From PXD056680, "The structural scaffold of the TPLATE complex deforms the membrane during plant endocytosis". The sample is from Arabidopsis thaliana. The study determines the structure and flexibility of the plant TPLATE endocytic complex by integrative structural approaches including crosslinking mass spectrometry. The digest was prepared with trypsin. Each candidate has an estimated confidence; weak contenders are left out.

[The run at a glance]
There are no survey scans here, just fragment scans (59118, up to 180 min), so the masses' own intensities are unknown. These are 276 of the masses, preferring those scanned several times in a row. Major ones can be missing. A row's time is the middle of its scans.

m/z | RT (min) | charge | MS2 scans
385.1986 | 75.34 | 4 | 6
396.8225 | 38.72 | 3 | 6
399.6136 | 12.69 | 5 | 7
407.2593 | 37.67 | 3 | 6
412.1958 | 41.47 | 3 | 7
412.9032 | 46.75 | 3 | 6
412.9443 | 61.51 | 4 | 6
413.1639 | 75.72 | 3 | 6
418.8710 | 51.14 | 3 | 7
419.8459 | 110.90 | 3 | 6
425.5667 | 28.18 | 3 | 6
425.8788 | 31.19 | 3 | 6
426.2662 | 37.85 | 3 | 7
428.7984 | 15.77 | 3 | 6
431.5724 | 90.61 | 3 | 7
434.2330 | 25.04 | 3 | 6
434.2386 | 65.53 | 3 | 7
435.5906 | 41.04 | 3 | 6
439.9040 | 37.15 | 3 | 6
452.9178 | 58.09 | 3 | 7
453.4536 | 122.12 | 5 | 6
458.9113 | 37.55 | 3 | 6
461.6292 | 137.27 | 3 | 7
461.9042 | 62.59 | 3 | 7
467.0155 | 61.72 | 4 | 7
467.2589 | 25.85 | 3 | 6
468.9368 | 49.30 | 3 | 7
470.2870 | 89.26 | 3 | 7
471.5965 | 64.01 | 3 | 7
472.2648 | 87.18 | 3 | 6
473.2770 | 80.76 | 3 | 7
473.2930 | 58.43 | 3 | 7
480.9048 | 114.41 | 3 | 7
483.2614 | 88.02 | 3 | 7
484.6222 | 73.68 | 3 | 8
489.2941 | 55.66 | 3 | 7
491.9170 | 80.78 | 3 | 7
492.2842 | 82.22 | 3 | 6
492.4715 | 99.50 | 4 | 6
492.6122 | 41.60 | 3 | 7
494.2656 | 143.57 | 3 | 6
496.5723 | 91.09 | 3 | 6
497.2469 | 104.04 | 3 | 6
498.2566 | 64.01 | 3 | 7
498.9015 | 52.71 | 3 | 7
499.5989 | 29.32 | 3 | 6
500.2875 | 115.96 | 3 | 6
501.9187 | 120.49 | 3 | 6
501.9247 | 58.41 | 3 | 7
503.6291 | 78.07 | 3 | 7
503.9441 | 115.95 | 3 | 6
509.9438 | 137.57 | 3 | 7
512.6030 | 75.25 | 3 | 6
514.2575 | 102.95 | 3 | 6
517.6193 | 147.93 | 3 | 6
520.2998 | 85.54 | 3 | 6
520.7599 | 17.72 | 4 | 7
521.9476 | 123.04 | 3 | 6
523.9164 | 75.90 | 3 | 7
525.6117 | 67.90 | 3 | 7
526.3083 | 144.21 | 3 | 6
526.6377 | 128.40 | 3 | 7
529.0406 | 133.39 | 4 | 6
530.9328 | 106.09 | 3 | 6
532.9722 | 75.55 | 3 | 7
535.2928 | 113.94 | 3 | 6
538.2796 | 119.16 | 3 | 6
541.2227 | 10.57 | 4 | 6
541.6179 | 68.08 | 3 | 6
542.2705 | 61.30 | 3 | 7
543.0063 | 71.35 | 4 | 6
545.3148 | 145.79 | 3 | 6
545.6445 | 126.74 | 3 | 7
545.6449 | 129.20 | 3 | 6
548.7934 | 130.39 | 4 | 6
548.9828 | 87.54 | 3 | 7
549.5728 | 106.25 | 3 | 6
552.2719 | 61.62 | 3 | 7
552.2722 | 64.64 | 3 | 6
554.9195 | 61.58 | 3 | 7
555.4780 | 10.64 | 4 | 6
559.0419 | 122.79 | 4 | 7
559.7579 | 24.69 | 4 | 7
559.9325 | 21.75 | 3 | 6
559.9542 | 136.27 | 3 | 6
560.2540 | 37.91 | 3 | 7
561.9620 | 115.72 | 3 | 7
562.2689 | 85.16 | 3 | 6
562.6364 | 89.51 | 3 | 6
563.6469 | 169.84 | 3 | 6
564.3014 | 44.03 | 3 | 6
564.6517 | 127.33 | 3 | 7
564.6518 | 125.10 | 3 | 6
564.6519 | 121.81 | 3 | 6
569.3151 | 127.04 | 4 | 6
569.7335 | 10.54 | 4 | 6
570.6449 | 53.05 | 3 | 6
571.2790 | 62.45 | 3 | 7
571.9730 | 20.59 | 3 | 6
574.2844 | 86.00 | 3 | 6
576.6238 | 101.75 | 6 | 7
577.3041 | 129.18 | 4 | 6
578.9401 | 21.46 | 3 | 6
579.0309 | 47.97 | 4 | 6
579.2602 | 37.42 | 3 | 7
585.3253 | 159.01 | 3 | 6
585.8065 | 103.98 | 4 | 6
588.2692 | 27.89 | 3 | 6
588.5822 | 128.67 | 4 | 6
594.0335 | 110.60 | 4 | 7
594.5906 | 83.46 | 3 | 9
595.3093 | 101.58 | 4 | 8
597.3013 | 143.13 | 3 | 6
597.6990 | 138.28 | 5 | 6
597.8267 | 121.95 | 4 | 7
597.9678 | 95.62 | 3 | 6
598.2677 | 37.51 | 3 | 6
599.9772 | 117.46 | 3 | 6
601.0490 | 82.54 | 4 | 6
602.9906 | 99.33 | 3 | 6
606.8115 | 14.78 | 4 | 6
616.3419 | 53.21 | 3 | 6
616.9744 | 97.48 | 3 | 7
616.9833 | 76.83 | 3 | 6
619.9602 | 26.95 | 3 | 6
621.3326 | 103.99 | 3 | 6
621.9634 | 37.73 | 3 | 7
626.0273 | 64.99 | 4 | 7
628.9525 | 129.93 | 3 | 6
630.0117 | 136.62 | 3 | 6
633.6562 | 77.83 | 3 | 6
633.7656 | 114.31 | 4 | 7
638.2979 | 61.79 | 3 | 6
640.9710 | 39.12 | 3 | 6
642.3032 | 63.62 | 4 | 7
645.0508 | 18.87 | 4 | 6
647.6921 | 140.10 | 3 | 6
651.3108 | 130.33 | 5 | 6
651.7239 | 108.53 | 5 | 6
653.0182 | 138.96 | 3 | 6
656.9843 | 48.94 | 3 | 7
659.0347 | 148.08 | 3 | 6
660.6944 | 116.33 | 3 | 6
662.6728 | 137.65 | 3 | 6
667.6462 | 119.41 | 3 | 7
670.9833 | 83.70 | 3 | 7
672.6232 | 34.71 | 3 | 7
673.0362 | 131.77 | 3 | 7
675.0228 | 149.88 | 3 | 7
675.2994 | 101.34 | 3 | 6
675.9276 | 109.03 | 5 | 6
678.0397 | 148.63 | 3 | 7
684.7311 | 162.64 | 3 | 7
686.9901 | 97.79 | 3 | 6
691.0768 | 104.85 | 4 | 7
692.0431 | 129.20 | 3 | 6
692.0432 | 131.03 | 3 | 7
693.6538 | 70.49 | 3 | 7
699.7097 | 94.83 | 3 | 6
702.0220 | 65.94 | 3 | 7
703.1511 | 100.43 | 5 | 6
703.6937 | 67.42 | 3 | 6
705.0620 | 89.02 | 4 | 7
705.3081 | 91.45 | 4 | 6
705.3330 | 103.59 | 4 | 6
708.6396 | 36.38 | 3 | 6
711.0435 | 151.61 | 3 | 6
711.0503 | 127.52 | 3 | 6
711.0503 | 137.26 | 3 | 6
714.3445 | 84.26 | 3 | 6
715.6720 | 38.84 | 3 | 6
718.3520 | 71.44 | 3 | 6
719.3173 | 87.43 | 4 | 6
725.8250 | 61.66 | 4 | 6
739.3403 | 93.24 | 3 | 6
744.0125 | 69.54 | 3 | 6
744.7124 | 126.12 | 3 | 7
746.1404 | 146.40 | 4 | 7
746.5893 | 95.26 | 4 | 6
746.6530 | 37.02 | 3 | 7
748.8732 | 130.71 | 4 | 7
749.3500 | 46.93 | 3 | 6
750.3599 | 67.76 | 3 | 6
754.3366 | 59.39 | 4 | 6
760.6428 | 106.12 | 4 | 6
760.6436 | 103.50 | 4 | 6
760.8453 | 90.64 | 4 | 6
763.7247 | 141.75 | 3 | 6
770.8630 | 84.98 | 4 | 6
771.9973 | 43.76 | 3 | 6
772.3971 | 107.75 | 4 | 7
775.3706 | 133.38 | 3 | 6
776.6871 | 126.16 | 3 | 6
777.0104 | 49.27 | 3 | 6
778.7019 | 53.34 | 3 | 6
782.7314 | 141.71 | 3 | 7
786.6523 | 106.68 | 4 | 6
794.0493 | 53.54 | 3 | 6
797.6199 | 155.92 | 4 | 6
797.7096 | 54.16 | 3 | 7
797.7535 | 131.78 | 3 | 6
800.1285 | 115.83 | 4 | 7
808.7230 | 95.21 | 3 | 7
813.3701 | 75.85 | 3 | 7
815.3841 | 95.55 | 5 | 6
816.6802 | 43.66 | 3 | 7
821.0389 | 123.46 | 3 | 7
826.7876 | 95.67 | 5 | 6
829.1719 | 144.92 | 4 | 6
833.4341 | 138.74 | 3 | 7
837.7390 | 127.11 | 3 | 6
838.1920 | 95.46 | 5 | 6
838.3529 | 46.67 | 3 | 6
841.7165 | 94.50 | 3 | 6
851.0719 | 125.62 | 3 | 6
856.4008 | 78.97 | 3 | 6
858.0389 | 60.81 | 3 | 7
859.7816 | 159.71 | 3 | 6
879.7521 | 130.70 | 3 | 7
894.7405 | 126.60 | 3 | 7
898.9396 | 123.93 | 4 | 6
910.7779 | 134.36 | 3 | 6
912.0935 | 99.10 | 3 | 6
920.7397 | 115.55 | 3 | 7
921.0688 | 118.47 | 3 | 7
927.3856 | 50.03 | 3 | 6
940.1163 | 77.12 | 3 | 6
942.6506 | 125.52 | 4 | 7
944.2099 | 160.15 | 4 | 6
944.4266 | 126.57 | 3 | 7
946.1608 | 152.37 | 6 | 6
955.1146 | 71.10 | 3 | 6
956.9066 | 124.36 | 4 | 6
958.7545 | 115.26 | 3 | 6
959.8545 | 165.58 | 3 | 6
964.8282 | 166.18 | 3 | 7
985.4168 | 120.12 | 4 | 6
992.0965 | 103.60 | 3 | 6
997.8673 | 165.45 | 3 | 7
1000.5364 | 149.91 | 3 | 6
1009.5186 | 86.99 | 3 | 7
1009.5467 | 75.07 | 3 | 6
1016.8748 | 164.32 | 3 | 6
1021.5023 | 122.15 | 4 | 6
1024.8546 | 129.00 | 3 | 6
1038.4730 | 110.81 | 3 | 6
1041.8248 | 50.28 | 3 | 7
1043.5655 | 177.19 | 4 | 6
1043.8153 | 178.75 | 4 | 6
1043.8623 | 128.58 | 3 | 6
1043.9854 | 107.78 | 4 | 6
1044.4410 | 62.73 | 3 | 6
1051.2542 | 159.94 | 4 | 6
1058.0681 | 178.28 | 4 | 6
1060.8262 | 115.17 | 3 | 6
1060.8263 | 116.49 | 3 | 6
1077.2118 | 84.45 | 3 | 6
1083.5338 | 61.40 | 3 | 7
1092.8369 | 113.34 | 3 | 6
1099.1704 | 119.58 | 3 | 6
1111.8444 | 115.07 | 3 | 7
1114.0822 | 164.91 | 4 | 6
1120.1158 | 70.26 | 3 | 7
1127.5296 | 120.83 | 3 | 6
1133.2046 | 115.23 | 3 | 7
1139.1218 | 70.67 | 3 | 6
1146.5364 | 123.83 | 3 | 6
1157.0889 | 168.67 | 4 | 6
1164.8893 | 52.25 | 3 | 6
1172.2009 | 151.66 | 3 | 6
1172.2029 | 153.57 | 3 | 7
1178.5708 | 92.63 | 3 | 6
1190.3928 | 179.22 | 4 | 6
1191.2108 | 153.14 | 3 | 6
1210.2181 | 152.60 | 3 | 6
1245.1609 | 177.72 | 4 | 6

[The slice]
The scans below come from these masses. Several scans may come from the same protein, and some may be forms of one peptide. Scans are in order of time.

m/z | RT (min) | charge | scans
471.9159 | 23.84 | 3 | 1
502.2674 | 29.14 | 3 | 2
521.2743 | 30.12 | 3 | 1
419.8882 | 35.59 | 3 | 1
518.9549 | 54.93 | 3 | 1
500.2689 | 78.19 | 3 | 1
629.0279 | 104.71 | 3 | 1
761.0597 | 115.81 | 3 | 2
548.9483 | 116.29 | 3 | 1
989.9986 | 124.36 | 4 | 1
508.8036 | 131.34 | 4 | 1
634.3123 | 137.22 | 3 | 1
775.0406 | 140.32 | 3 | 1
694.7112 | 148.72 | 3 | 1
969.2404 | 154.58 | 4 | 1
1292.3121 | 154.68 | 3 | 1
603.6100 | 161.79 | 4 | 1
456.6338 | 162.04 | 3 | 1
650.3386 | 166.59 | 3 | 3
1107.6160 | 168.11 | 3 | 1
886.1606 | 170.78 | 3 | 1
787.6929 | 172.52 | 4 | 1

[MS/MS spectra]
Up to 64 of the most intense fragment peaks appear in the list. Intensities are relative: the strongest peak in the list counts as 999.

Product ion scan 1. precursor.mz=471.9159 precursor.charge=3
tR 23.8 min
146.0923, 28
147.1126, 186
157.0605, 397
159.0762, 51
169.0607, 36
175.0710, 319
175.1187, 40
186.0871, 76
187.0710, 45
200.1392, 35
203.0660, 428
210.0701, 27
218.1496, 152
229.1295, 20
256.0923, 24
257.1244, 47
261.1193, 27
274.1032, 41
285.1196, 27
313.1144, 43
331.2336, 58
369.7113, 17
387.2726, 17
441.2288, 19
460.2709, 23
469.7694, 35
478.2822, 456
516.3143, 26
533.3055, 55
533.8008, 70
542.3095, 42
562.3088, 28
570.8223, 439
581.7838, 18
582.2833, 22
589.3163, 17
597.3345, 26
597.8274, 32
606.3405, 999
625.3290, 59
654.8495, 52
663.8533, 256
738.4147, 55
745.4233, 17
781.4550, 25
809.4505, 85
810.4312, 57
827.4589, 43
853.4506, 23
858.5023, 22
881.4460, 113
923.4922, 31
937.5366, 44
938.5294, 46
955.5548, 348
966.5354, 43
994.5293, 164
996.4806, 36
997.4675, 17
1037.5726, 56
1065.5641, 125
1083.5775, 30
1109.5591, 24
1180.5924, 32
Fragment matches: y1 +K (147.1126); y2 +A (218.1496); y3 +L (331.2336); y4 +E (460.2709); y5 +E (589.3163); y6 +R (745.4233); y7 +L (858.5023); y8 +P (955.5548); y8^2 (478.2822); y9^2 +Q (542.3095); y10^2 +G (570.8223); y11^2 +A (606.3405); y12^2 +D (663.8533); b2 +SD (203.0660); b3 +A (274.1032); y2-18 (200.1392); y8-18 (937.5366); y8-17 (938.5294); y8-17^2 (469.7694); y9-18^2 (533.3055); y9-17^2 (533.8008); y10-17^2 (562.3088); y11-18^2 (597.3345); y11-17^2 (597.8274); y12-18^2 (654.8495); b3-18 (256.0923); b4-18 (313.1144); a2 (175.0710); DA-28 internal (159.0762); GQ internal (186.0871); DA internal (187.0710); AGQ internal (257.1244); PLREE internal (625.3290); PLREEL internal (738.4147)
Proposed peptide: SDAGQPLREELAK, near certain, 99%
Source protein: Phosphatidylinositol 3-and 4-kinase family protein with FAT domain-containing protein (TRA1A, F4IPJ1)

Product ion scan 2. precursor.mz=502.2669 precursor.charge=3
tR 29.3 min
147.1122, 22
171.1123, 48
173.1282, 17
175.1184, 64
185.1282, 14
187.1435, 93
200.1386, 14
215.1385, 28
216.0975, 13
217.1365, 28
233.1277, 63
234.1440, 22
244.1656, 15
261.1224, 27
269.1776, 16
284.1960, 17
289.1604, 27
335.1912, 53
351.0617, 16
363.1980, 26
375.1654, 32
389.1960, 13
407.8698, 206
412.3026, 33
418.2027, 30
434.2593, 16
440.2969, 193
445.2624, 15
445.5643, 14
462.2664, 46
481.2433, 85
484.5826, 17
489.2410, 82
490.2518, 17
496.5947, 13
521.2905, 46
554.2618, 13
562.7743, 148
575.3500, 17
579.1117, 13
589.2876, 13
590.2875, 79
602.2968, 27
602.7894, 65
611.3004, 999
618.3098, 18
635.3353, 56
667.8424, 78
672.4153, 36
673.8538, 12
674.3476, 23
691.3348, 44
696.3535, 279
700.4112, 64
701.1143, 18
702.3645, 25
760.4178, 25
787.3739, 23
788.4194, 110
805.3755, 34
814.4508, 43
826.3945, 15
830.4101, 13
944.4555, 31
Fragment matches: y1 +R (175.1184); y3 +NR (445.2624); y8^2 (481.2433); y9^2 +Y (562.7743); y10^2 +P (611.3004); y10^3 (407.8698); y11^2 +L (667.8424); y11^3 (445.5643); y12^2 +G (696.3535); b2 +LG (171.1123); b3 +L (284.1960); y7-17 (830.4101); y8-17 (944.4555); y9-17^2 (554.2618); y10-18^2 (602.2968); y10-17^2 (602.7894); prec-17^3 (496.5947); NT internal (216.0975); PY-28 internal (233.1277); PY internal (261.1224); PYN internal (375.1654)
Proposed peptide: LGLPYNTTAENRR, near certain, 99%
Source protein: Phosphatidylinositol 3-and 4-kinase family protein with FAT domain-containing protein (TRA1A, F4IPJ1)

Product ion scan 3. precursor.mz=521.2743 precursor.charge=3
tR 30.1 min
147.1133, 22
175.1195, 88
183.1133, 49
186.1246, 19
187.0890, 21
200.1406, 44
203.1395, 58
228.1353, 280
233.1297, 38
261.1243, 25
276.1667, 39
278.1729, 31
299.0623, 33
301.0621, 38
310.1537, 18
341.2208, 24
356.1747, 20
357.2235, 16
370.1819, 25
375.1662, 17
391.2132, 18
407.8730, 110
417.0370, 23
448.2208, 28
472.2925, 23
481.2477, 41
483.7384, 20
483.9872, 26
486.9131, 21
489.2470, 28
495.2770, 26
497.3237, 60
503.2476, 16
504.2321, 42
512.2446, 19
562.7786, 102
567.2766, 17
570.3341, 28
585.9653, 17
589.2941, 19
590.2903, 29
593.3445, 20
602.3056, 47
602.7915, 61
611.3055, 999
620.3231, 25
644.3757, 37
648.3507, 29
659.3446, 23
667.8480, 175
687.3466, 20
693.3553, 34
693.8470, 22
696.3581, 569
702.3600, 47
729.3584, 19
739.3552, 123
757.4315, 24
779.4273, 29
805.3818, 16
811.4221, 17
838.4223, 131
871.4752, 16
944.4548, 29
Against scan 2, the neutral mass is about 57.02 Da heavier. The peaks in common include that scan's y1, y8^2, y9^2, y10^2, y10^3, y11^2 and y12^2. Moved by the same mass: scan 2's b2 to 228.1353, b3 to 341.2208.
Fragment matches: y1 +R (175.1195); y8^2 (481.2477); y9^2 +Y (562.7786); y10^2 +P (611.3055); y10^3 (407.8730); y11^2 +L (667.8480); y12^2 +G (696.3581); b2 +(cam)-LG (228.1353); b3 +L (341.2208); y8-17 (944.4548); y10-18^2 (602.3056); y10-17^2 (602.7915); y12-18^2 (687.3466); a2 (200.1406); PY-28 internal (233.1297); PY internal (261.1243); PYN internal (375.1662)
Proposed peptide: (cam)-LGLPYNTTAENRR, very likely, 85%
Source protein: Phosphatidylinositol 3-and 4-kinase family protein with FAT domain-containing protein (TRA1A, F4IPJ1)

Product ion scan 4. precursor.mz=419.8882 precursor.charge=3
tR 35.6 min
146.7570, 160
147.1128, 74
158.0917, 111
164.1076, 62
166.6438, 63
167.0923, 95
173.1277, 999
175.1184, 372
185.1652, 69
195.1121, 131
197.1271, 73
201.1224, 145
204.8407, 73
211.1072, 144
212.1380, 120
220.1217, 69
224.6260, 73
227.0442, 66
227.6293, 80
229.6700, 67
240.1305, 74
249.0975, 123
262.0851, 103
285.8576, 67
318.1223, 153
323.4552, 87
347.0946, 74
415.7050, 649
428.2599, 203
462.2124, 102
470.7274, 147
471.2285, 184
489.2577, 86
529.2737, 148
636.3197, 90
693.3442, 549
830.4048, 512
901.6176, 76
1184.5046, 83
Fragment matches: y1 +R (175.1184); y3 +WQ (489.2577); y4 +F (636.3197); y5 +G (693.3442); y6 +H (830.4048); y6^2 (415.7050); y8^2 +VQ (529.2737); b2 +SL (201.1224); y1-17 (158.0917); a2 (173.1277); FWQ internal (462.2124)
Proposed peptide: SLVQHGFWQR, near certain, 99%
Source protein: Phosphatidylinositol 3-and 4-kinase family protein with FAT domain-containing protein (TRA1A, F4IPJ1)

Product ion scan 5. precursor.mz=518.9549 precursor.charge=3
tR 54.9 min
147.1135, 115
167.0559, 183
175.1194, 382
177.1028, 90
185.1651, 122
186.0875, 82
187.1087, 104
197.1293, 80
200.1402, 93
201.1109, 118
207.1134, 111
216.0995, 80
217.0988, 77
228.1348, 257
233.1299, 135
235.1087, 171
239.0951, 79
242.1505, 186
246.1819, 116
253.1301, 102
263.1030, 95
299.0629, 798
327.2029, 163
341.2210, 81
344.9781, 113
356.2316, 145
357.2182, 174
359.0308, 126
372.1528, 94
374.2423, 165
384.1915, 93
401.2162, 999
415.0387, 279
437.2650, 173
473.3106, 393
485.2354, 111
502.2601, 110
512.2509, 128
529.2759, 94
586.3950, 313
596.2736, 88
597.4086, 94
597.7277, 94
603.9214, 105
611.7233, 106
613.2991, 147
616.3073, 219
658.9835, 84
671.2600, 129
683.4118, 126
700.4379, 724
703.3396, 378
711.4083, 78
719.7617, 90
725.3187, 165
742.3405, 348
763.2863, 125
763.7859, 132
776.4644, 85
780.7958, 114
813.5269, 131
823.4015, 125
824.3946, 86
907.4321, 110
Fragment matches: y1 +K (147.1135); y2 +V (246.1819); y3 +Q (374.2423); y4 +V (473.3106); y5 +L (586.3950); y6 +N (700.4379); y7 +L (813.5269); b2 +LQ (242.1505); b4 +NE (485.2354); b5 +Q (613.2991); b6 +E (742.3405); y3-18 (356.2316); y3-17 (357.2182); y6-17 (683.4118); b5-17 (596.2736); b6-17 (725.3187); NLV internal (327.2029); LNL internal (341.2210); QNE internal (372.1528)
Proposed peptide: LQNEQELNLVQVK, near certain, 99%
Source protein: Phosphatidylinositol 3-and 4-kinase family protein with FAT domain-containing protein (TRA1A, F4IPJ1)

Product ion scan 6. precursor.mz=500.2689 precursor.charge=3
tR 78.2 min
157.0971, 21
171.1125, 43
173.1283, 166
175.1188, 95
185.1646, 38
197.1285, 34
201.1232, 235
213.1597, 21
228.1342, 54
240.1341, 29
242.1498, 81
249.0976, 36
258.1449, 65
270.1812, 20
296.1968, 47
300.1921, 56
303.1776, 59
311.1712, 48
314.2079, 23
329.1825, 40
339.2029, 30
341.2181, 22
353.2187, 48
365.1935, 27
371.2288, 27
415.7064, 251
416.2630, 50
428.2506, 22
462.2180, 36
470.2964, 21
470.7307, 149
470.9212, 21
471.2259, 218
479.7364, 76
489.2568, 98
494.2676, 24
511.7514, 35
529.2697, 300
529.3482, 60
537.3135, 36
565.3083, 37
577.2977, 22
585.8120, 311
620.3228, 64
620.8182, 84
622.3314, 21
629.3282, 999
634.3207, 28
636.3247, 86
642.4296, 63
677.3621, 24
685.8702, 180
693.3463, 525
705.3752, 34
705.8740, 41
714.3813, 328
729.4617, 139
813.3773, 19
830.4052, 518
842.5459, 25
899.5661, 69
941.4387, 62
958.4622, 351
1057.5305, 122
Relative to scan 4, this peptide measures about 241.14 Da heavier. The peaks in common include that scan's y1, y3, y4, y5, y6, y6^2 and y8^2.
Fragment matches: y1 +R (175.1188); y2 +Q (303.1776); y3 +W (489.2568); y4 +F (636.3247); y5 +G (693.3463); y6 +H (830.4052); y6^2 (415.7064); y7 +Q (958.4622); y7^2 (479.7364); y8 +V (1057.5305); y8^2 (529.2697); y9^2 +L (585.8120); y10^2 +S (629.3282); y11^2 +L (685.8702); y12^2 +G (714.3813); b3 +AGL (242.1498); b4 +S (329.1825); y6-17 (813.3773); y7-17 (941.4387); y7-17^2 (471.2259); y9-17^2 (577.2977); y10-18^2 (620.3228); y10-17^2 (620.8182); y11-17^2 (677.3621); y12-18^2 (705.3752); y12-17^2 (705.8740); b4-18 (311.1712); prec-18^3 (494.2676); GL internal (171.1125); LS-28 internal (173.1283); LV-28 internal (185.1646); LS internal (201.1232); LV internal (213.1597); VQ internal (228.1342); GLS-18 internal (240.1341); GLS internal (258.1449); LSL-18 internal (296.1968); SLV internal (300.1921); LSL internal (314.2079); LVQ internal (341.2181); VQH internal (365.1935); GLSL internal (371.2288); SLVQ internal (428.2506)
Proposed peptide: AGLSLVQHGFWQR, near certain, 99%
Source protein: Phosphatidylinositol 3-and 4-kinase family protein with FAT domain-containing protein (TRA1A, F4IPJ1)

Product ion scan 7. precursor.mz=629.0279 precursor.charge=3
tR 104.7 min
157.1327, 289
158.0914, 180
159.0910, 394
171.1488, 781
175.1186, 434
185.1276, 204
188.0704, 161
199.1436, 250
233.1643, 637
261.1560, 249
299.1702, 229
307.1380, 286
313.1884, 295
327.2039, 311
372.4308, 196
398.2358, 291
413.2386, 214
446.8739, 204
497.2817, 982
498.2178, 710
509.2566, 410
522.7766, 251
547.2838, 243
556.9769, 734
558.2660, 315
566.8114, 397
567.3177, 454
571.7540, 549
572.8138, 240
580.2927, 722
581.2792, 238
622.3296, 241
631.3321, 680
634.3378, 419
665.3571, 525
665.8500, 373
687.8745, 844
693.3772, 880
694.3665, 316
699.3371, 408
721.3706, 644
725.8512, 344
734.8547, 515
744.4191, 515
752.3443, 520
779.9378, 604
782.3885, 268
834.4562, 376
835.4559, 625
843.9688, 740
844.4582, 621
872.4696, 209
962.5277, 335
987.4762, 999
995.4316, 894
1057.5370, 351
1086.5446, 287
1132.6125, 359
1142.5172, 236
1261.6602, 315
Fragment matches: y1 +R (175.1186); y4 +PQP (497.2817); y5 +H (634.3378); y6 +S (721.3706); y7 +L (834.4562); y8 +Q (962.5277); y10 +GL (1132.6125); y10^2 (566.8114); y11 +E (1261.6602); y11^2 (631.3321); y12^2 +L (687.8745); y13^2 +L (744.4191); y14^2 +A (779.9378); y15^2 +Q (843.9688); b2 +VV (199.1436); b3 +Q (327.2039); b4 +A (398.2358); y1-17 (158.0914); y11-18^2 (622.3296); y15-17^2 (835.4559); a2 (171.1488); VQA internal (299.1702); QAL internal (313.1884); LLEG internal (413.2386); y10^2 M+1 (567.3177)
Proposed peptide: VVQALLEGLQLSHPQPR, near certain, 99%
Source protein: Phosphatidylinositol 3-and 4-kinase family protein with FAT domain-containing protein (TRA1A, F4IPJ1)

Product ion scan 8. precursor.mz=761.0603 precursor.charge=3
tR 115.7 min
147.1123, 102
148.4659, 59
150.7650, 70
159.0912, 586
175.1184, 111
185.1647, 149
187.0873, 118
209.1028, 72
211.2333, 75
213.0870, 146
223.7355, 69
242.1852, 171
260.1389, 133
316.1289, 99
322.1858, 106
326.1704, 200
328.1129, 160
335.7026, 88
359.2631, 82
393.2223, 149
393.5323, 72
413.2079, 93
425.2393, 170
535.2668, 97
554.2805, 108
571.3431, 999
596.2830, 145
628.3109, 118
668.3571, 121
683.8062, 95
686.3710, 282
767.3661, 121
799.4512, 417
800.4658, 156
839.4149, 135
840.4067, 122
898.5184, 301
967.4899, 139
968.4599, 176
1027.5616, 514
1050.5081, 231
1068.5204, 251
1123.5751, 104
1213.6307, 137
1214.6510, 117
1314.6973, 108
Fragment matches: y1 +K (147.1123); y3 +IV (359.2631); y5 +PD (571.3431); y6 +D (686.3710); y7 +I (799.4512); y8 +V (898.5184); y9 +E (1027.5616); y10 +W (1213.6307); y11 +T (1314.6973); b3 +LAH (322.1858); b4 +A (393.2223); b6 +FQ (668.3571); b8 +NG (839.4149); b10 +QT (1068.5204); b6-17^2 (326.1704); b10-18 (1050.5081); b12-17^2 (683.8062); AH internal (209.1028); DP internal (213.0870); WE internal (316.1289); DPD internal (328.1129); VIDP internal (425.2393); immonium W (159.0912)
Proposed peptide: LAHAFQNGQTWEVIDPDIVK, near certain, 99%
Source protein: Phosphatidylinositol 3-and 4-kinase family protein with FAT domain-containing protein (TRA1A, F4IPJ1)

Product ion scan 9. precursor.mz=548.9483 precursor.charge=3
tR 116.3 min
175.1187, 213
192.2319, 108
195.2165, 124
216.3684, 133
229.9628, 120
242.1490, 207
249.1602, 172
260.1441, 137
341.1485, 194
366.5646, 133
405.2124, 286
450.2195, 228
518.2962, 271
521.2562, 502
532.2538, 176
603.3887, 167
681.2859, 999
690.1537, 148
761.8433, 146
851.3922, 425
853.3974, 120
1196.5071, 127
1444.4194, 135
Fragment matches: y4 (450.2195); y5 +A (521.2562); y6 +C(cam) (681.2859); y6^2 (341.1485); y8 +GL (851.3922); b3 +YLQ (405.2124); b4 +L (518.2962); a2 (249.1602); LQ internal (242.1490)
Proposed peptide: YLQLLYGLC(cam)ADSTK, very likely, 90%
Source protein: Phosphatidylinositol 3-and 4-kinase family protein with FAT domain-containing protein (TRA1A, F4IPJ1)

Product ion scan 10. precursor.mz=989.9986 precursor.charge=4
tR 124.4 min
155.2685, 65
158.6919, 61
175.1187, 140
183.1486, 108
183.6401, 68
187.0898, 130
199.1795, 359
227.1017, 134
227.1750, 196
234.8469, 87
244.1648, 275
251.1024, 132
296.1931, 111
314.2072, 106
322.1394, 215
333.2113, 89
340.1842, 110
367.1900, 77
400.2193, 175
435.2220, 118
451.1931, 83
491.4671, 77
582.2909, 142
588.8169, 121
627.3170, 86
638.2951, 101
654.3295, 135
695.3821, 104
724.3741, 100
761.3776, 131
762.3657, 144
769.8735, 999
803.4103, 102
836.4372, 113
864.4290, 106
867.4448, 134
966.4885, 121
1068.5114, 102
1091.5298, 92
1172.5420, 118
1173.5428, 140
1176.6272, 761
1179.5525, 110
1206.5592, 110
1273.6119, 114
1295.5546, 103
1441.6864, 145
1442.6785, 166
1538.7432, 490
Fragment matches: y3 +SVK (333.2113); y11 (1172.5420); y12 +T (1273.6119); y14 +PA (1441.6864); y15 +P (1538.7432); y15^2 (769.8735); b2 +IL (227.1750); b3 +S (314.2072); b6 +YAF (695.3821); y22-18^2 (1091.5298); b3-18 (296.1931); a2 (199.1795); SYA internal (322.1394); PEI internal (340.1842); LSYA internal (435.2220); y11 M+1 (1173.5428); y14 M+1 (1442.6785)
Proposed peptide: ILSYAFPEISPKPDPTLSTTASTPPATSSGDENHISVK with an M+1 precursor, toss-up, 60%
Source protein: Phosphatidylinositol 3-and 4-kinase family protein with FAT domain-containing protein (TRA1A, F4IPJ1), if the peptide is right

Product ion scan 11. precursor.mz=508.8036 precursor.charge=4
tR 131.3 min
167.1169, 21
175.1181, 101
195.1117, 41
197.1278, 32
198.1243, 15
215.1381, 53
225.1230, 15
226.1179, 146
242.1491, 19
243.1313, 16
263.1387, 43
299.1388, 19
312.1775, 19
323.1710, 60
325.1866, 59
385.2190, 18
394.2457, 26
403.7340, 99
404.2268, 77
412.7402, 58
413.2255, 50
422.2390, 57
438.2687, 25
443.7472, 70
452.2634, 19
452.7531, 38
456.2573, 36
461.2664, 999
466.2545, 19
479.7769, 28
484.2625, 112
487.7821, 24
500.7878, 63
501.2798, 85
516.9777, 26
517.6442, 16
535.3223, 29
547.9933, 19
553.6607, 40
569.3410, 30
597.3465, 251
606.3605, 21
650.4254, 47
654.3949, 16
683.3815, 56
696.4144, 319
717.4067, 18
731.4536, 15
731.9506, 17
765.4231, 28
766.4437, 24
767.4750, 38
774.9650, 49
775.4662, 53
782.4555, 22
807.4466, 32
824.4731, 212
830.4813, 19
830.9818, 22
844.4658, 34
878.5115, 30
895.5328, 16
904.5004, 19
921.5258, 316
Fragment matches: y3 +HTK (385.2190); y4 +A (456.2573); y5 +L (569.3410); y6 +N (683.3815); y7 +V (782.4555); y8 +L (895.5328); y13^2 (731.4536); y14^2 +S (774.9650); y14^3 (516.9777); b2 +EL (243.1313); y7-17 (765.4231); y8-17 (878.5115); y14-17^2 (766.4437); y15-17^2 (830.4813); b2-18 (225.1230); a2 (215.1381); y13^2 M+1 (731.9506); y14^2 M+1 (775.4662); y15-17^2 M+1 (830.9818)
Proposed peptide: ELLQSSLRPILVNLAHTK, very likely, 90%
Source protein: Phosphatidylinositol 3-and 4-kinase family protein with FAT domain-containing protein (TRA1A, F4IPJ1)

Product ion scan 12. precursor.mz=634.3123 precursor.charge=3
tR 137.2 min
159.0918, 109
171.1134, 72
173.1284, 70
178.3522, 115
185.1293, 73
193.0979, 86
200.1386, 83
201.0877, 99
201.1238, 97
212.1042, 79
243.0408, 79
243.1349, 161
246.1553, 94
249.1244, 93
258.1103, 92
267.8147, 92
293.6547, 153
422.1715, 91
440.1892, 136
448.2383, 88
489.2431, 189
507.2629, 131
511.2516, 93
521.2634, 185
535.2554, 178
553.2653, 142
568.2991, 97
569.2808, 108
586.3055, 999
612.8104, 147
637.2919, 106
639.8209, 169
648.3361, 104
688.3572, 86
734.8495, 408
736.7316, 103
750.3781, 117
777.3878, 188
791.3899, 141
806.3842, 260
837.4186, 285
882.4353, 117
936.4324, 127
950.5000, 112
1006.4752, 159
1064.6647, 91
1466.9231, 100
Fragment matches: y4 (489.2431); y5 +P (586.3055); y5^2 (293.6547); y7 +GY (806.3842); y9 +AE (1006.4752); b3 +EFY (440.1892); b4 +I (553.2653); y5-17 (569.2808); b3-18 (422.1715); b4-18 (535.2554); b5-18 (648.3361); b6-18 (777.3878); a2 (249.1244); VA internal (171.1134); AE internal (201.0877); PN internal (212.1042); IE internal (243.1349); AEG internal (258.1103)
Proposed peptide: EFYIIEVAEGYPPNMK with an M+1 precursor, very likely, 90%
Source protein: Phosphatidylinositol 3-and 4-kinase family protein with FAT domain-containing protein (TRA1A, F4IPJ1)

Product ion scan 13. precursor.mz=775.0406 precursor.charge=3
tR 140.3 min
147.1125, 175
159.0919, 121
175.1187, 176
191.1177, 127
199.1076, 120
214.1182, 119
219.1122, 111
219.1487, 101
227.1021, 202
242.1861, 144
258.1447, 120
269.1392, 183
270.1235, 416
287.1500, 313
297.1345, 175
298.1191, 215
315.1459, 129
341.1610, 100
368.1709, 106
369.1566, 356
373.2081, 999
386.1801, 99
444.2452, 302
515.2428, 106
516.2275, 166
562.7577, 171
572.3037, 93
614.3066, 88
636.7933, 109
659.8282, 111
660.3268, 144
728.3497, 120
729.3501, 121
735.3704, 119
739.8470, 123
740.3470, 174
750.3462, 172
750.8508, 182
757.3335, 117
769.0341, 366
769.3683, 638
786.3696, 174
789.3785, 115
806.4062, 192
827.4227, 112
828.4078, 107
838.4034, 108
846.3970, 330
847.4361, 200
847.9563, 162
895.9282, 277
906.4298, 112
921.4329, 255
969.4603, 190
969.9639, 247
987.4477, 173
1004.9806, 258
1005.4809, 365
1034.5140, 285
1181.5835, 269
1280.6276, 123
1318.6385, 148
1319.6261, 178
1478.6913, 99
Fragment matches: y1 +K (147.1125); y3 +PE (373.2081); y4 +A (444.2452); y5 +Q (572.3037); y6 +Y (735.3704); y7 +A (806.4062); y8 +D (921.4329); y9 +L (1034.5140); y10 +F (1181.5835); y11 +H (1318.6385); y11^2 (659.8282); y12 +C(cam) (1478.6913); y12^2 (739.8470); y13^2 +V (789.3785); y14^2 +N (846.3970); y15^2 +V (895.9282); y16^2 +F (969.4603); y17^2 +A (1004.9806); b2 +QW (315.1459); b3 +A (386.1801); y2-18 (258.1447); b2-18 (297.1345); b2-17 (298.1191); b3-18 (368.1709); b3-17 (369.1566); b4-18 (515.2428); b4-17 (516.2275); b5-18 (614.3066); b6-18 (728.3497); b7-18 (827.4227); b7-17 (828.4078); b8-18 (987.4477); b9-18^2 (562.7577); b10-17^2 (636.7933); b12-18^2 (750.3462); b12-17^2 (750.8508); b13-17^2 (786.3696); a2 (287.1500); prec-18^3 (769.0341); prec-17^3 (769.3683); AF-28 internal (191.1177); PE-28 internal (199.1076); VN internal (214.1182); AF internal (219.1122); PE internal (227.1021); immonium W (159.0919); y11^2 M+1 (660.3268); y12^2 M+1 (740.3470); y16^2 M+1 (969.9639); y17^2 M+1 (1005.4809)
Proposed peptide: QWAFVNVC(cam)HFLDAYQAPEK, near certain, 99%
Source protein: Phosphatidylinositol 3-and 4-kinase family protein with FAT domain-containing protein (TRA1A, F4IPJ1)

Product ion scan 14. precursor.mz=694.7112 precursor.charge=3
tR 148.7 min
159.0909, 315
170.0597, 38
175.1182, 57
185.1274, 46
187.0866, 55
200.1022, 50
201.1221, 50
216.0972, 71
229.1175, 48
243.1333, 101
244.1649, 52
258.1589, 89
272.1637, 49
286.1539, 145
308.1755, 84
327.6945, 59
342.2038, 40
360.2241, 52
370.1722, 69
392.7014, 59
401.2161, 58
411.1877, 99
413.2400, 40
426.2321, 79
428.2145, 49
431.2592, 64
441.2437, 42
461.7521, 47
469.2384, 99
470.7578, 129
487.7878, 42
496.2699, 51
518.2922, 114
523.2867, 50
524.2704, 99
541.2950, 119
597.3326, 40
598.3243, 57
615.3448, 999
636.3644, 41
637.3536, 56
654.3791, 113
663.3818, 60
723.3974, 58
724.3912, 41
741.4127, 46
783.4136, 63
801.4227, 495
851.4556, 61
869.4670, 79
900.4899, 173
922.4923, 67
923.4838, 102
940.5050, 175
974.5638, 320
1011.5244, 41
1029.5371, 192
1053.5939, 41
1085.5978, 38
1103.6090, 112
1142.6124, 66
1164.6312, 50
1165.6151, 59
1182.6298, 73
Fragment matches: y3 +NVK (360.2241); y4 +A (431.2592); y5 +S (518.2922); y6 +P (615.3448); y6^2 (308.1755); y7 +W (801.4227); y7^2 (401.2161); y8 +V (900.4899); y9 +E (1029.5371); y10 +L (1142.6124); b2 +QA (200.1022); b4 +LD (428.2145); b5 +L (541.2950); b6 +L (654.3791); b7 +S (741.4127); b8 +Q (869.4670); b9 +A (940.5050); b10 +L (1053.5939); b11 +E (1182.6298); y6-18 (597.3326); y6-17 (598.3243); y7-18 (783.4136); y7-17^2 (392.7014); y9-18 (1011.5244); b4-17 (411.1877); b5-18 (523.2867); b5-17 (524.2704); b6-18 (636.3644); b6-17 (637.3536); b7-18 (723.3974); b7-17 (724.3912); b8-18 (851.4556); b9-18 (922.4923); b9-17 (923.4838); b11-18 (1164.6312); b11-17 (1165.6151); AL internal (185.1274); LS internal (201.1221); SQ internal (216.0972); LD internal (229.1175); LE internal (243.1333); VW-28 internal (258.1589); VW internal (286.1539); LDL internal (342.2038); PSAN internal (370.1722); ALDL internal (413.2400); PSANV internal (469.2384); immonium W (159.0909)
Proposed peptide: QALDLLSQALEVWPSANVK, near certain, 99%
Source protein: Phosphatidylinositol 3-and 4-kinase family protein with FAT domain-containing protein (TRA1A, F4IPJ1)

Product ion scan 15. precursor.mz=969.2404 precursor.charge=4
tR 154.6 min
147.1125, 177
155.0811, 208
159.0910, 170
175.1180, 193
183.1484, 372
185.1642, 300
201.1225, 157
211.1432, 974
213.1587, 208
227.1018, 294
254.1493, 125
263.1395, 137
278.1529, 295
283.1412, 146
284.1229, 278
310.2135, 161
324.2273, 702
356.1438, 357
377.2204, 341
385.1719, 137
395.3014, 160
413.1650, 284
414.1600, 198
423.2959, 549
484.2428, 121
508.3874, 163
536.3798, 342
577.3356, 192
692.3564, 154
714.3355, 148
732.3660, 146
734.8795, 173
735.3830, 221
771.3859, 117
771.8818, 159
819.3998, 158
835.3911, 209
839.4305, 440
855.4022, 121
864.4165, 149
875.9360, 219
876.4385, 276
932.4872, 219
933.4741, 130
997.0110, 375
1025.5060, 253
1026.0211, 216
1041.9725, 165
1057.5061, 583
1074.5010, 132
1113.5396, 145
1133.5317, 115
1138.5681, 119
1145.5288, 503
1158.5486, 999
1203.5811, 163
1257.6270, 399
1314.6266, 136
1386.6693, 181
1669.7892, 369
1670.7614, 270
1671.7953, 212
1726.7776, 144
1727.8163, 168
Fragment matches: y1 +K (147.1125); y2 +M (278.1529); y3 +V (377.2204); y5 +SI (577.3356); y6 +D (692.3564); y7 +F (839.4305); y9 +SM (1057.5061); y10 +T (1158.5486); y11 +V (1257.6270); y12 +E (1386.6693); y15 +GPE (1669.7892); y15^2 (835.3911); y31^3 (1113.5396); b2 +VL (213.1587); b3 +P (310.2135); b4 +L (423.2959); b5 +L (536.3798); a2 (185.1642); a4 (395.3014); a5 (508.3874); PAN internal (283.1412); EGP internal (284.1229); LPL internal (324.2273); PEE internal (356.1438); EGPE internal (413.1650); PSDN internal (414.1600)
Proposed peptide: VLPLLPSDNPGIQHQAPANLEGPEEVTSMFDSIVMK, very likely, 90%
Source protein: Phosphatidylinositol 3-and 4-kinase family protein with FAT domain-containing protein (TRA1A, F4IPJ1)

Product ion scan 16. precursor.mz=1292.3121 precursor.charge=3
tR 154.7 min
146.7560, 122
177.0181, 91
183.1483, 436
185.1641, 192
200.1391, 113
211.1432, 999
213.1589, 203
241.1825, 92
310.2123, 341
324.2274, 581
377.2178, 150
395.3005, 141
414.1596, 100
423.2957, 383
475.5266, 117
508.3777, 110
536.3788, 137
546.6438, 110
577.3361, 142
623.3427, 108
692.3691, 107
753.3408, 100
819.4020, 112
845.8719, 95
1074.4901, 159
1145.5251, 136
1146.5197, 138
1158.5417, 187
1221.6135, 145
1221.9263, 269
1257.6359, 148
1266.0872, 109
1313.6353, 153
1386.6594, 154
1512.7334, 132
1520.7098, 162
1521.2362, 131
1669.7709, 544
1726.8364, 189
Against scan 15, this peptide measures about 0.98 Da heavier. Shared peaks include that scan's b5, y3, y5, y6, y10, y11, y12 and y15.
Fragment matches: y3 +VMK (377.2178); y5 +SI (577.3361); y6 +D (692.3691); y10 (1158.5417); y11 +V (1257.6359); y12 +E (1386.6594); y15 +GPE (1669.7709); y23^2 (1266.0872); y28^2 (1520.7098); y32^2 (1726.8364); b2 +VL (213.1589); b3 +P (310.2123); b4 +L (423.2957); b5 +L (536.3788); a2 (185.1641); a4 (395.3005); LP-28 internal (183.1483); LP internal (211.1432); LPL internal (324.2274); PSDN internal (414.1596)
Proposed peptide: VLPLLPSDNPGIQHQAPAN(deam)LEGPEEVTSMFDSIVMK, likely, 65%; or VLPLLPSDNPGIQHQ(deam)APANLEGPEEVTSMFDSIVMK, long shot, 15%; or VLPLLPSDN(deam)PGIQHQAPANLEGPEEVTSMFDSIVMK, long shot, 10%
The fragments leave the site open.
Source protein: Phosphatidylinositol 3-and 4-kinase family protein with FAT domain-containing protein (TRA1A, F4IPJ1)

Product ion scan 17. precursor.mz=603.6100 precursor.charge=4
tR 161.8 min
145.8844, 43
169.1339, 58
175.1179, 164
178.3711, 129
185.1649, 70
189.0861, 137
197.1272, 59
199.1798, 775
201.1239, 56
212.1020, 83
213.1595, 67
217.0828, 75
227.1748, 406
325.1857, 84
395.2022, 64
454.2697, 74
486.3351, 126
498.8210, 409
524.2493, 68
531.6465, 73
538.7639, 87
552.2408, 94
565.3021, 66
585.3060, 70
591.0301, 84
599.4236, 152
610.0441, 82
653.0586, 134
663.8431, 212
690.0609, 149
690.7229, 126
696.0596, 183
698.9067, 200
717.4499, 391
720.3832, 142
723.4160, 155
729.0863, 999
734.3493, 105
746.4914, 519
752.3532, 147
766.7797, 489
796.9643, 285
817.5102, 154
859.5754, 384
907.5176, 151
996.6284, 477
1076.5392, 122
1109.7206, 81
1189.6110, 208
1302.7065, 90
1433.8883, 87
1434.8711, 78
Fragment matches: y1 +R (175.1179); y4 +LVV (486.3351); y5 +L (599.4236); y6 +F (746.4914); y7 +I (859.5754); y8 +H (996.6284); y8^2 (498.8210); y9 +I (1109.7206); y12 +PNL (1433.8883); y12^2 (717.4499); y14^2 +SI (817.5102); y15^3 +H (591.0301); y16^3 +G (610.0441); y17^3 +E (653.0586); y18^3 +E (696.0596); y19^3 +V (729.0863); y20^3 +L (766.7797); b2 +IL (227.1748); b11 (1189.6110); b12 +L (1302.7065); a2 (199.1798); LV-28 internal (185.1649); SI internal (201.1239); PN internal (212.1020); LV internal (213.1595); IPN internal (325.1857); GHSI internal (395.2022)
Proposed peptide: ILVEEGHSIPNLIHIFLLVVR, near certain, 99%
Source protein: Phosphatidylinositol 3-and 4-kinase family protein with FAT domain-containing protein (TRA1A, F4IPJ1)

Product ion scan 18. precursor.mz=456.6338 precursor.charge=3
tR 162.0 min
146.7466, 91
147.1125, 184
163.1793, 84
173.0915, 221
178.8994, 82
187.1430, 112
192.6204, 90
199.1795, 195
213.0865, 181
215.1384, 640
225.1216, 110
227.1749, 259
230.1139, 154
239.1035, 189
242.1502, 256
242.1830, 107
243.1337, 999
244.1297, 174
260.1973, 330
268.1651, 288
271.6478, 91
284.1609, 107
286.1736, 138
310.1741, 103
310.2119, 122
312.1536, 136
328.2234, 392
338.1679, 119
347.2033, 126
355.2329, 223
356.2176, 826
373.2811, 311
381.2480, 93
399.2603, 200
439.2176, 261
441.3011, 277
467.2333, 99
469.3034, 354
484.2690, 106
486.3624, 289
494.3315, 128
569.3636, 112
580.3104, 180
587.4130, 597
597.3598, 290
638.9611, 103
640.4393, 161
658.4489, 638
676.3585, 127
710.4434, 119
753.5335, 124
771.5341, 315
Fragment matches: y1 +K (147.1125); y2 +L (260.1973); y3 +L (373.2811); y3^2 (187.1430); y4 +L (486.3624); y5 +T (587.4130); y6 +A (658.4489); y7 +L (771.5341); b2 +IE (243.1337); b3 +L (356.2176); b4 +L (469.3034); b5 +Q (597.3598); b6 +L (710.4434); y6-18 (640.4393); b2-18 (225.1216); a2 (215.1384); a3 (328.2234); a5 (569.3636); AT internal (173.0915); LL-28 internal (199.1795); LL internal (227.1749); LQ internal (242.1502); LAT-18 internal (268.1651); LAT internal (286.1736); LLQ internal (355.2329); LATL internal (399.2603)
Proposed peptide: IELLQLATLLLK, near certain, 99%
Source protein: Phosphatidylinositol 3-and 4-kinase family protein with FAT domain-containing protein (TRA1A, F4IPJ1)

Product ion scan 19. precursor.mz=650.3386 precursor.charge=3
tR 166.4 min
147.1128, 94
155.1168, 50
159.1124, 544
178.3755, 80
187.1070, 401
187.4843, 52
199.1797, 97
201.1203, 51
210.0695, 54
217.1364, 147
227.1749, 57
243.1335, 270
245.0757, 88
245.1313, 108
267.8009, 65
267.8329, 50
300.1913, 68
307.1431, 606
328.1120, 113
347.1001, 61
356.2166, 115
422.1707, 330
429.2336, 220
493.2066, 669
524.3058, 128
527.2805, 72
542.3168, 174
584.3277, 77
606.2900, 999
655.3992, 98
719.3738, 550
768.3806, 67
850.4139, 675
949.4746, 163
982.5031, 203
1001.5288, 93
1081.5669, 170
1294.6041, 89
Fragment matches: y1 +K (147.1128); y2 +C(cam) (307.1431); y3 +D (422.1707); y4 +A (493.2066); y5 +I (606.2900); y6 +L (719.3738); y7 +M (850.4139); y8 +V (949.4746); y11 +DET (1294.6041); b2 +SV (187.1070); b3 +L (300.1913); b4 +E (429.2336); b5 +L (542.3168); b6 +I (655.3992); b5-18 (524.3058); b9-18 (982.5031); b10-18 (1081.5669); a2 (159.1124); LI-28 internal (199.1797); ML-28 internal (217.1364); LI internal (227.1749); LE internal (243.1335); DE internal (245.0757); ML internal (245.1313); ADC(cam) internal (347.1001); LEL internal (356.2166)
Proposed peptide: SVLELIDETVMLIADC(cam)K, near certain, 99%
Source protein: Phosphatidylinositol 3-and 4-kinase family protein with FAT domain-containing protein (TRA1A, F4IPJ1)

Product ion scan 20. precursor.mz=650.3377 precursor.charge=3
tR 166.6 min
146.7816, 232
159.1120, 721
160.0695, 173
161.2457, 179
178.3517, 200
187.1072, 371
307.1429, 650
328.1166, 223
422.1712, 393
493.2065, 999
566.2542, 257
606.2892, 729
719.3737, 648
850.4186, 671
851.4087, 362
The same precursor as scan 19 and at about the same time. Recurring here: that scan's b2, y2, y3, y4, y5, y6 and y7.
Fragment matches: y2 +C(cam)K (307.1429); y3 +D (422.1712); y4 +A (493.2065); y5 +I (606.2892); y6 +L (719.3737); y7 +M (850.4186); b2 +SV (187.1072); a2 (159.1120)
Proposed peptide: SVLELIDETVMLIADC(cam)K, very likely, 90%
Source protein: Phosphatidylinositol 3-and 4-kinase family protein with FAT domain-containing protein (TRA1A, F4IPJ1)

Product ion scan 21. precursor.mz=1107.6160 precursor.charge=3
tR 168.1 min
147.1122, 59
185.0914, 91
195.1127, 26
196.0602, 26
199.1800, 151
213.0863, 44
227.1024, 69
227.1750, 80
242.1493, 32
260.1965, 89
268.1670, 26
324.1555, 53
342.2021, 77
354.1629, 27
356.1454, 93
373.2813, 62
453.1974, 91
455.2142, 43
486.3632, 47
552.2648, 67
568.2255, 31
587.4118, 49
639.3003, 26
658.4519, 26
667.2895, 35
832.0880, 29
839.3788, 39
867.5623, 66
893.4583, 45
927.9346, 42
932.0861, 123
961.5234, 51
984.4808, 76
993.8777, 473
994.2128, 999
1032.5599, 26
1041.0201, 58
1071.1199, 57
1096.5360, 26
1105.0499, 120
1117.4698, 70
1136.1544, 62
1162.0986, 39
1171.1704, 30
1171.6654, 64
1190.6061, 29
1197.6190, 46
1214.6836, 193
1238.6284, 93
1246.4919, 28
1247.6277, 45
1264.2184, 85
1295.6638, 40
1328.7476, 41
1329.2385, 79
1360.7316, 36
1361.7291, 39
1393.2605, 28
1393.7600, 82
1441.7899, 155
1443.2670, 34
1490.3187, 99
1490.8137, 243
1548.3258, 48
Relative to scan 18, this peptide measures about 1952.95 Da heavier. Shared peaks include scan 18's y1, y2, y3, y4, y5 and y6.
Fragment matches: y1 +K (147.1122); y2 +L (260.1965); y3 +L (373.2813); y4 +L (486.3632); y5 +T (587.4118); y6 +A (658.4519); y15^2 (867.5623); y16^2 +E (932.0861); y18^2 +YD (1071.1199); y20^2 +AE (1171.1704); y21^2 +S (1214.6836); y22^2 +V (1264.2184); y23^2 +E (1328.7476); y24^2 +E (1393.2605); y25^2 +P (1441.7899); y26^2 +P (1490.3187); y26^3 (993.8777); b2 +LL (227.1750); b3 +D (342.2021); b8 (893.4583); a2 (199.1800); PPE internal (324.1555); PEE internal (356.1454); PPEE internal (453.1974); PEEV internal (455.2142); PPEEV internal (552.2648); PPEEVS internal (639.3003); y26^3 M+1 (994.2128); y20^2 M+1 (1171.6654); y23^2 M+1 (1329.2385); y24^2 M+1 (1393.7600); y26^2 M+1 (1490.8137)
Proposed peptide: LLDPPEEVSAEYDEPLRIELLQLATLLLK, near certain, 99%
Source protein: Phosphatidylinositol 3-and 4-kinase family protein with FAT domain-containing protein (TRA1A, F4IPJ1)

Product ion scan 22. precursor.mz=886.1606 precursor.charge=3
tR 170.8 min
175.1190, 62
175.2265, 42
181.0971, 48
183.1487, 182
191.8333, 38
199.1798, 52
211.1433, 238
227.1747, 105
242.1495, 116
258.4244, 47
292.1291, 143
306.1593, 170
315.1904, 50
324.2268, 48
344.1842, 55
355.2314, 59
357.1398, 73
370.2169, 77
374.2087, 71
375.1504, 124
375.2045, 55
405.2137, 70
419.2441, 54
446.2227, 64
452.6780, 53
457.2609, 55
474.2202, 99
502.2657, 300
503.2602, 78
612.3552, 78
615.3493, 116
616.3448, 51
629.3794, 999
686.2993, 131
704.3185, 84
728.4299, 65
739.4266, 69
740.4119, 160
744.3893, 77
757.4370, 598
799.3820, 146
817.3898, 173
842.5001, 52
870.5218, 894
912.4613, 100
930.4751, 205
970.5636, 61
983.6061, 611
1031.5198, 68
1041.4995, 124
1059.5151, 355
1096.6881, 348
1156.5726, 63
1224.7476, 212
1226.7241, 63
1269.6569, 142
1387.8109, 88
Fragment matches: y1 +R (175.1190); y2 +M (306.1593); y3 +I (419.2441); y5 +PL (629.3794); y5^2 (315.1904); y6 +Q (757.4370); y7 +L (870.5218); y8 +L (983.6061); y9 +L (1096.6881); y10 +Q (1224.7476); y11 +Y (1387.8109); b4 (375.1504); b5 +V (474.2202); b8 +TEL (817.3898); b9 +L (930.4751); b10 +E (1059.5151); b11 +P (1156.5726); b12 +L (1269.6569); y5-17 (612.3552); y6-17 (740.4119); b4-18 (357.1398); b7-18 (686.2993); b8-18 (799.3820); b9-18 (912.4613); b10-18 (1041.4995); a5 (446.2227); a10 (1031.5198); PL-28 internal (183.1487); LL-28 internal (199.1798); PL internal (211.1433); LL internal (227.1747); QL internal (242.1495); YQ internal (292.1291); PLI internal (324.2268); QLL internal (355.2314); PLY internal (374.2087); LYQ internal (405.2137); PLYQ internal (502.2657); PLYQL internal (615.3493); PLYQLL internal (728.4299)
Proposed peptide: TGSEVTELLEPLYQLLLQPLIMR, near certain, 99%
Source protein: Phosphatidylinositol 3-and 4-kinase family protein with FAT domain-containing protein (TRA1A, F4IPJ1)

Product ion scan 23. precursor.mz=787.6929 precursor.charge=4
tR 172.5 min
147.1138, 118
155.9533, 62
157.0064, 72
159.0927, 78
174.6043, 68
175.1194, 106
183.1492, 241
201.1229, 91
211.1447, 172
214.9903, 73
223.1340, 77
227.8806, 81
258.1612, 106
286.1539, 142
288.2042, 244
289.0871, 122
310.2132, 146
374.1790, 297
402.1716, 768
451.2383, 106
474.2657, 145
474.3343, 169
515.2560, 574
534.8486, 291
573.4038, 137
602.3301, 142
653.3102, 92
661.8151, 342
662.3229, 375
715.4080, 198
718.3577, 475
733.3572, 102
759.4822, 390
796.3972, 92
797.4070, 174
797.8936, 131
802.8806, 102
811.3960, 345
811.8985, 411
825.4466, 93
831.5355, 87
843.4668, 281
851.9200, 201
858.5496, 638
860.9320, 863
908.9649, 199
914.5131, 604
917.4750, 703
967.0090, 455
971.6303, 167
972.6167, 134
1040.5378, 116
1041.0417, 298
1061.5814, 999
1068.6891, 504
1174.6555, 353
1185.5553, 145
Fragment matches: y1 +K (147.1138); y4 +TLL (474.3343); y5 +V (573.4038); y6 +W (759.4822); y7 +V (858.5496); y8 +I (971.6303); y9 +P (1068.6891); y9^2 (534.8486); b4 (451.2383); b11 (1185.5553); b12^2 +H (661.8151); b13^2 +L (718.3577); b14^2 +W (811.3960); b15^2 +V (860.9320); b16^2 +L (917.4750); b17^2 +V (967.0090); b18^2 +F (1040.5378); b14-17^2 (802.8806); b15-18^2 (851.9200); b16-17^2 (908.9649); PI-28 internal (183.1492); VT internal (201.1229); PI internal (211.1447); PIV internal (310.2132); immonium W (159.0927); b12^2 M+1 (662.3229); b14^2 M+1 (811.8985)
Proposed peptide: ELAHTDANVAYHLWVLVFPIVWVTLLK, near certain, 99%
Source protein: Phosphatidylinositol 3-and 4-kinase family protein with FAT domain-containing protein (TRA1A, F4IPJ1)

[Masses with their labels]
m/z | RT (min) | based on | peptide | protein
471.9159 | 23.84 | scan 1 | SDAGQPLREELAK | TRA1A
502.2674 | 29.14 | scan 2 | LGLPYNTTAENRR | TRA1A
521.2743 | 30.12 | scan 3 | (cam)-LGLPYNTTAENRR | TRA1A
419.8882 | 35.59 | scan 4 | SLVQHGFWQR | TRA1A
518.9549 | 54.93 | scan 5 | LQNEQELNLVQVK | TRA1A
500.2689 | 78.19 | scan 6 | AGLSLVQHGFWQR | TRA1A
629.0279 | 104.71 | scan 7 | VVQALLEGLQLSHPQPR | TRA1A
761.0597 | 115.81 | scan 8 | LAHAFQNGQTWEVIDPDIVK | TRA1A
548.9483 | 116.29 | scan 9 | YLQLLYGLC(cam)ADSTK | TRA1A
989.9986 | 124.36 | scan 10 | ILSYAFPEISPKPDPTLSTTASTPPATSSGDENHISVK with an M+1 precursor (uncertain) | TRA1A, if the peptide is right
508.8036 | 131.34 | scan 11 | ELLQSSLRPILVNLAHTK | TRA1A
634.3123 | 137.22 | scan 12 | EFYIIEVAEGYPPNMK with an M+1 precursor | TRA1A
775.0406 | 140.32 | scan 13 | QWAFVNVC(cam)HFLDAYQAPEK | TRA1A
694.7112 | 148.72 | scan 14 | QALDLLSQALEVWPSANVK | TRA1A
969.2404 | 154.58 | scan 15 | VLPLLPSDNPGIQHQAPANLEGPEEVTSMFDSIVMK | TRA1A
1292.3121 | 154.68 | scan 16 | VLPLLPSDNPGIQHQAPAN(deam)LEGPEEVTSMFDSIVMK (site uncertain) | TRA1A
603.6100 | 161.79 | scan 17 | ILVEEGHSIPNLIHIFLLVVR | TRA1A
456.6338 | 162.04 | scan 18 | IELLQLATLLLK | TRA1A
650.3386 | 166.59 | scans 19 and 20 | SVLELIDETVMLIADC(cam)K | TRA1A
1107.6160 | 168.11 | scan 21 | LLDPPEEVSAEYDEPLRIELLQLATLLLK | TRA1A
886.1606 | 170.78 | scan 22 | TGSEVTELLEPLYQLLLQPLIMR | TRA1A
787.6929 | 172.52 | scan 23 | ELAHTDANVAYHLWVLVFPIVWVTLLK | TRA1A

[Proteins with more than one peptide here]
- Scans 1, 2, 3, 4, 5, 6, 7, 8, 9, 11, 12, 13, 14, 15, 16, 17, 18, 19, 20, 21, 22 and 23: 19 peptides of Phosphatidylinositol 3-and 4-kinase family protein with FAT domain-containing protein (TRA1A, F4IPJ1). These scans cover residues 1239-1261, 1393-1410, 1551-1563, 1664-1676, 1719-1734, 1767-1786, 1792-1820, 1850-1868, 1921-1941, 1964-1976, 2107-2125, 2319-2335, 2416-2429, 2521-2556, 2578-2604, 2633-2649 and 2717-2729 of its 3858 residues. Scan 10 may belong here too.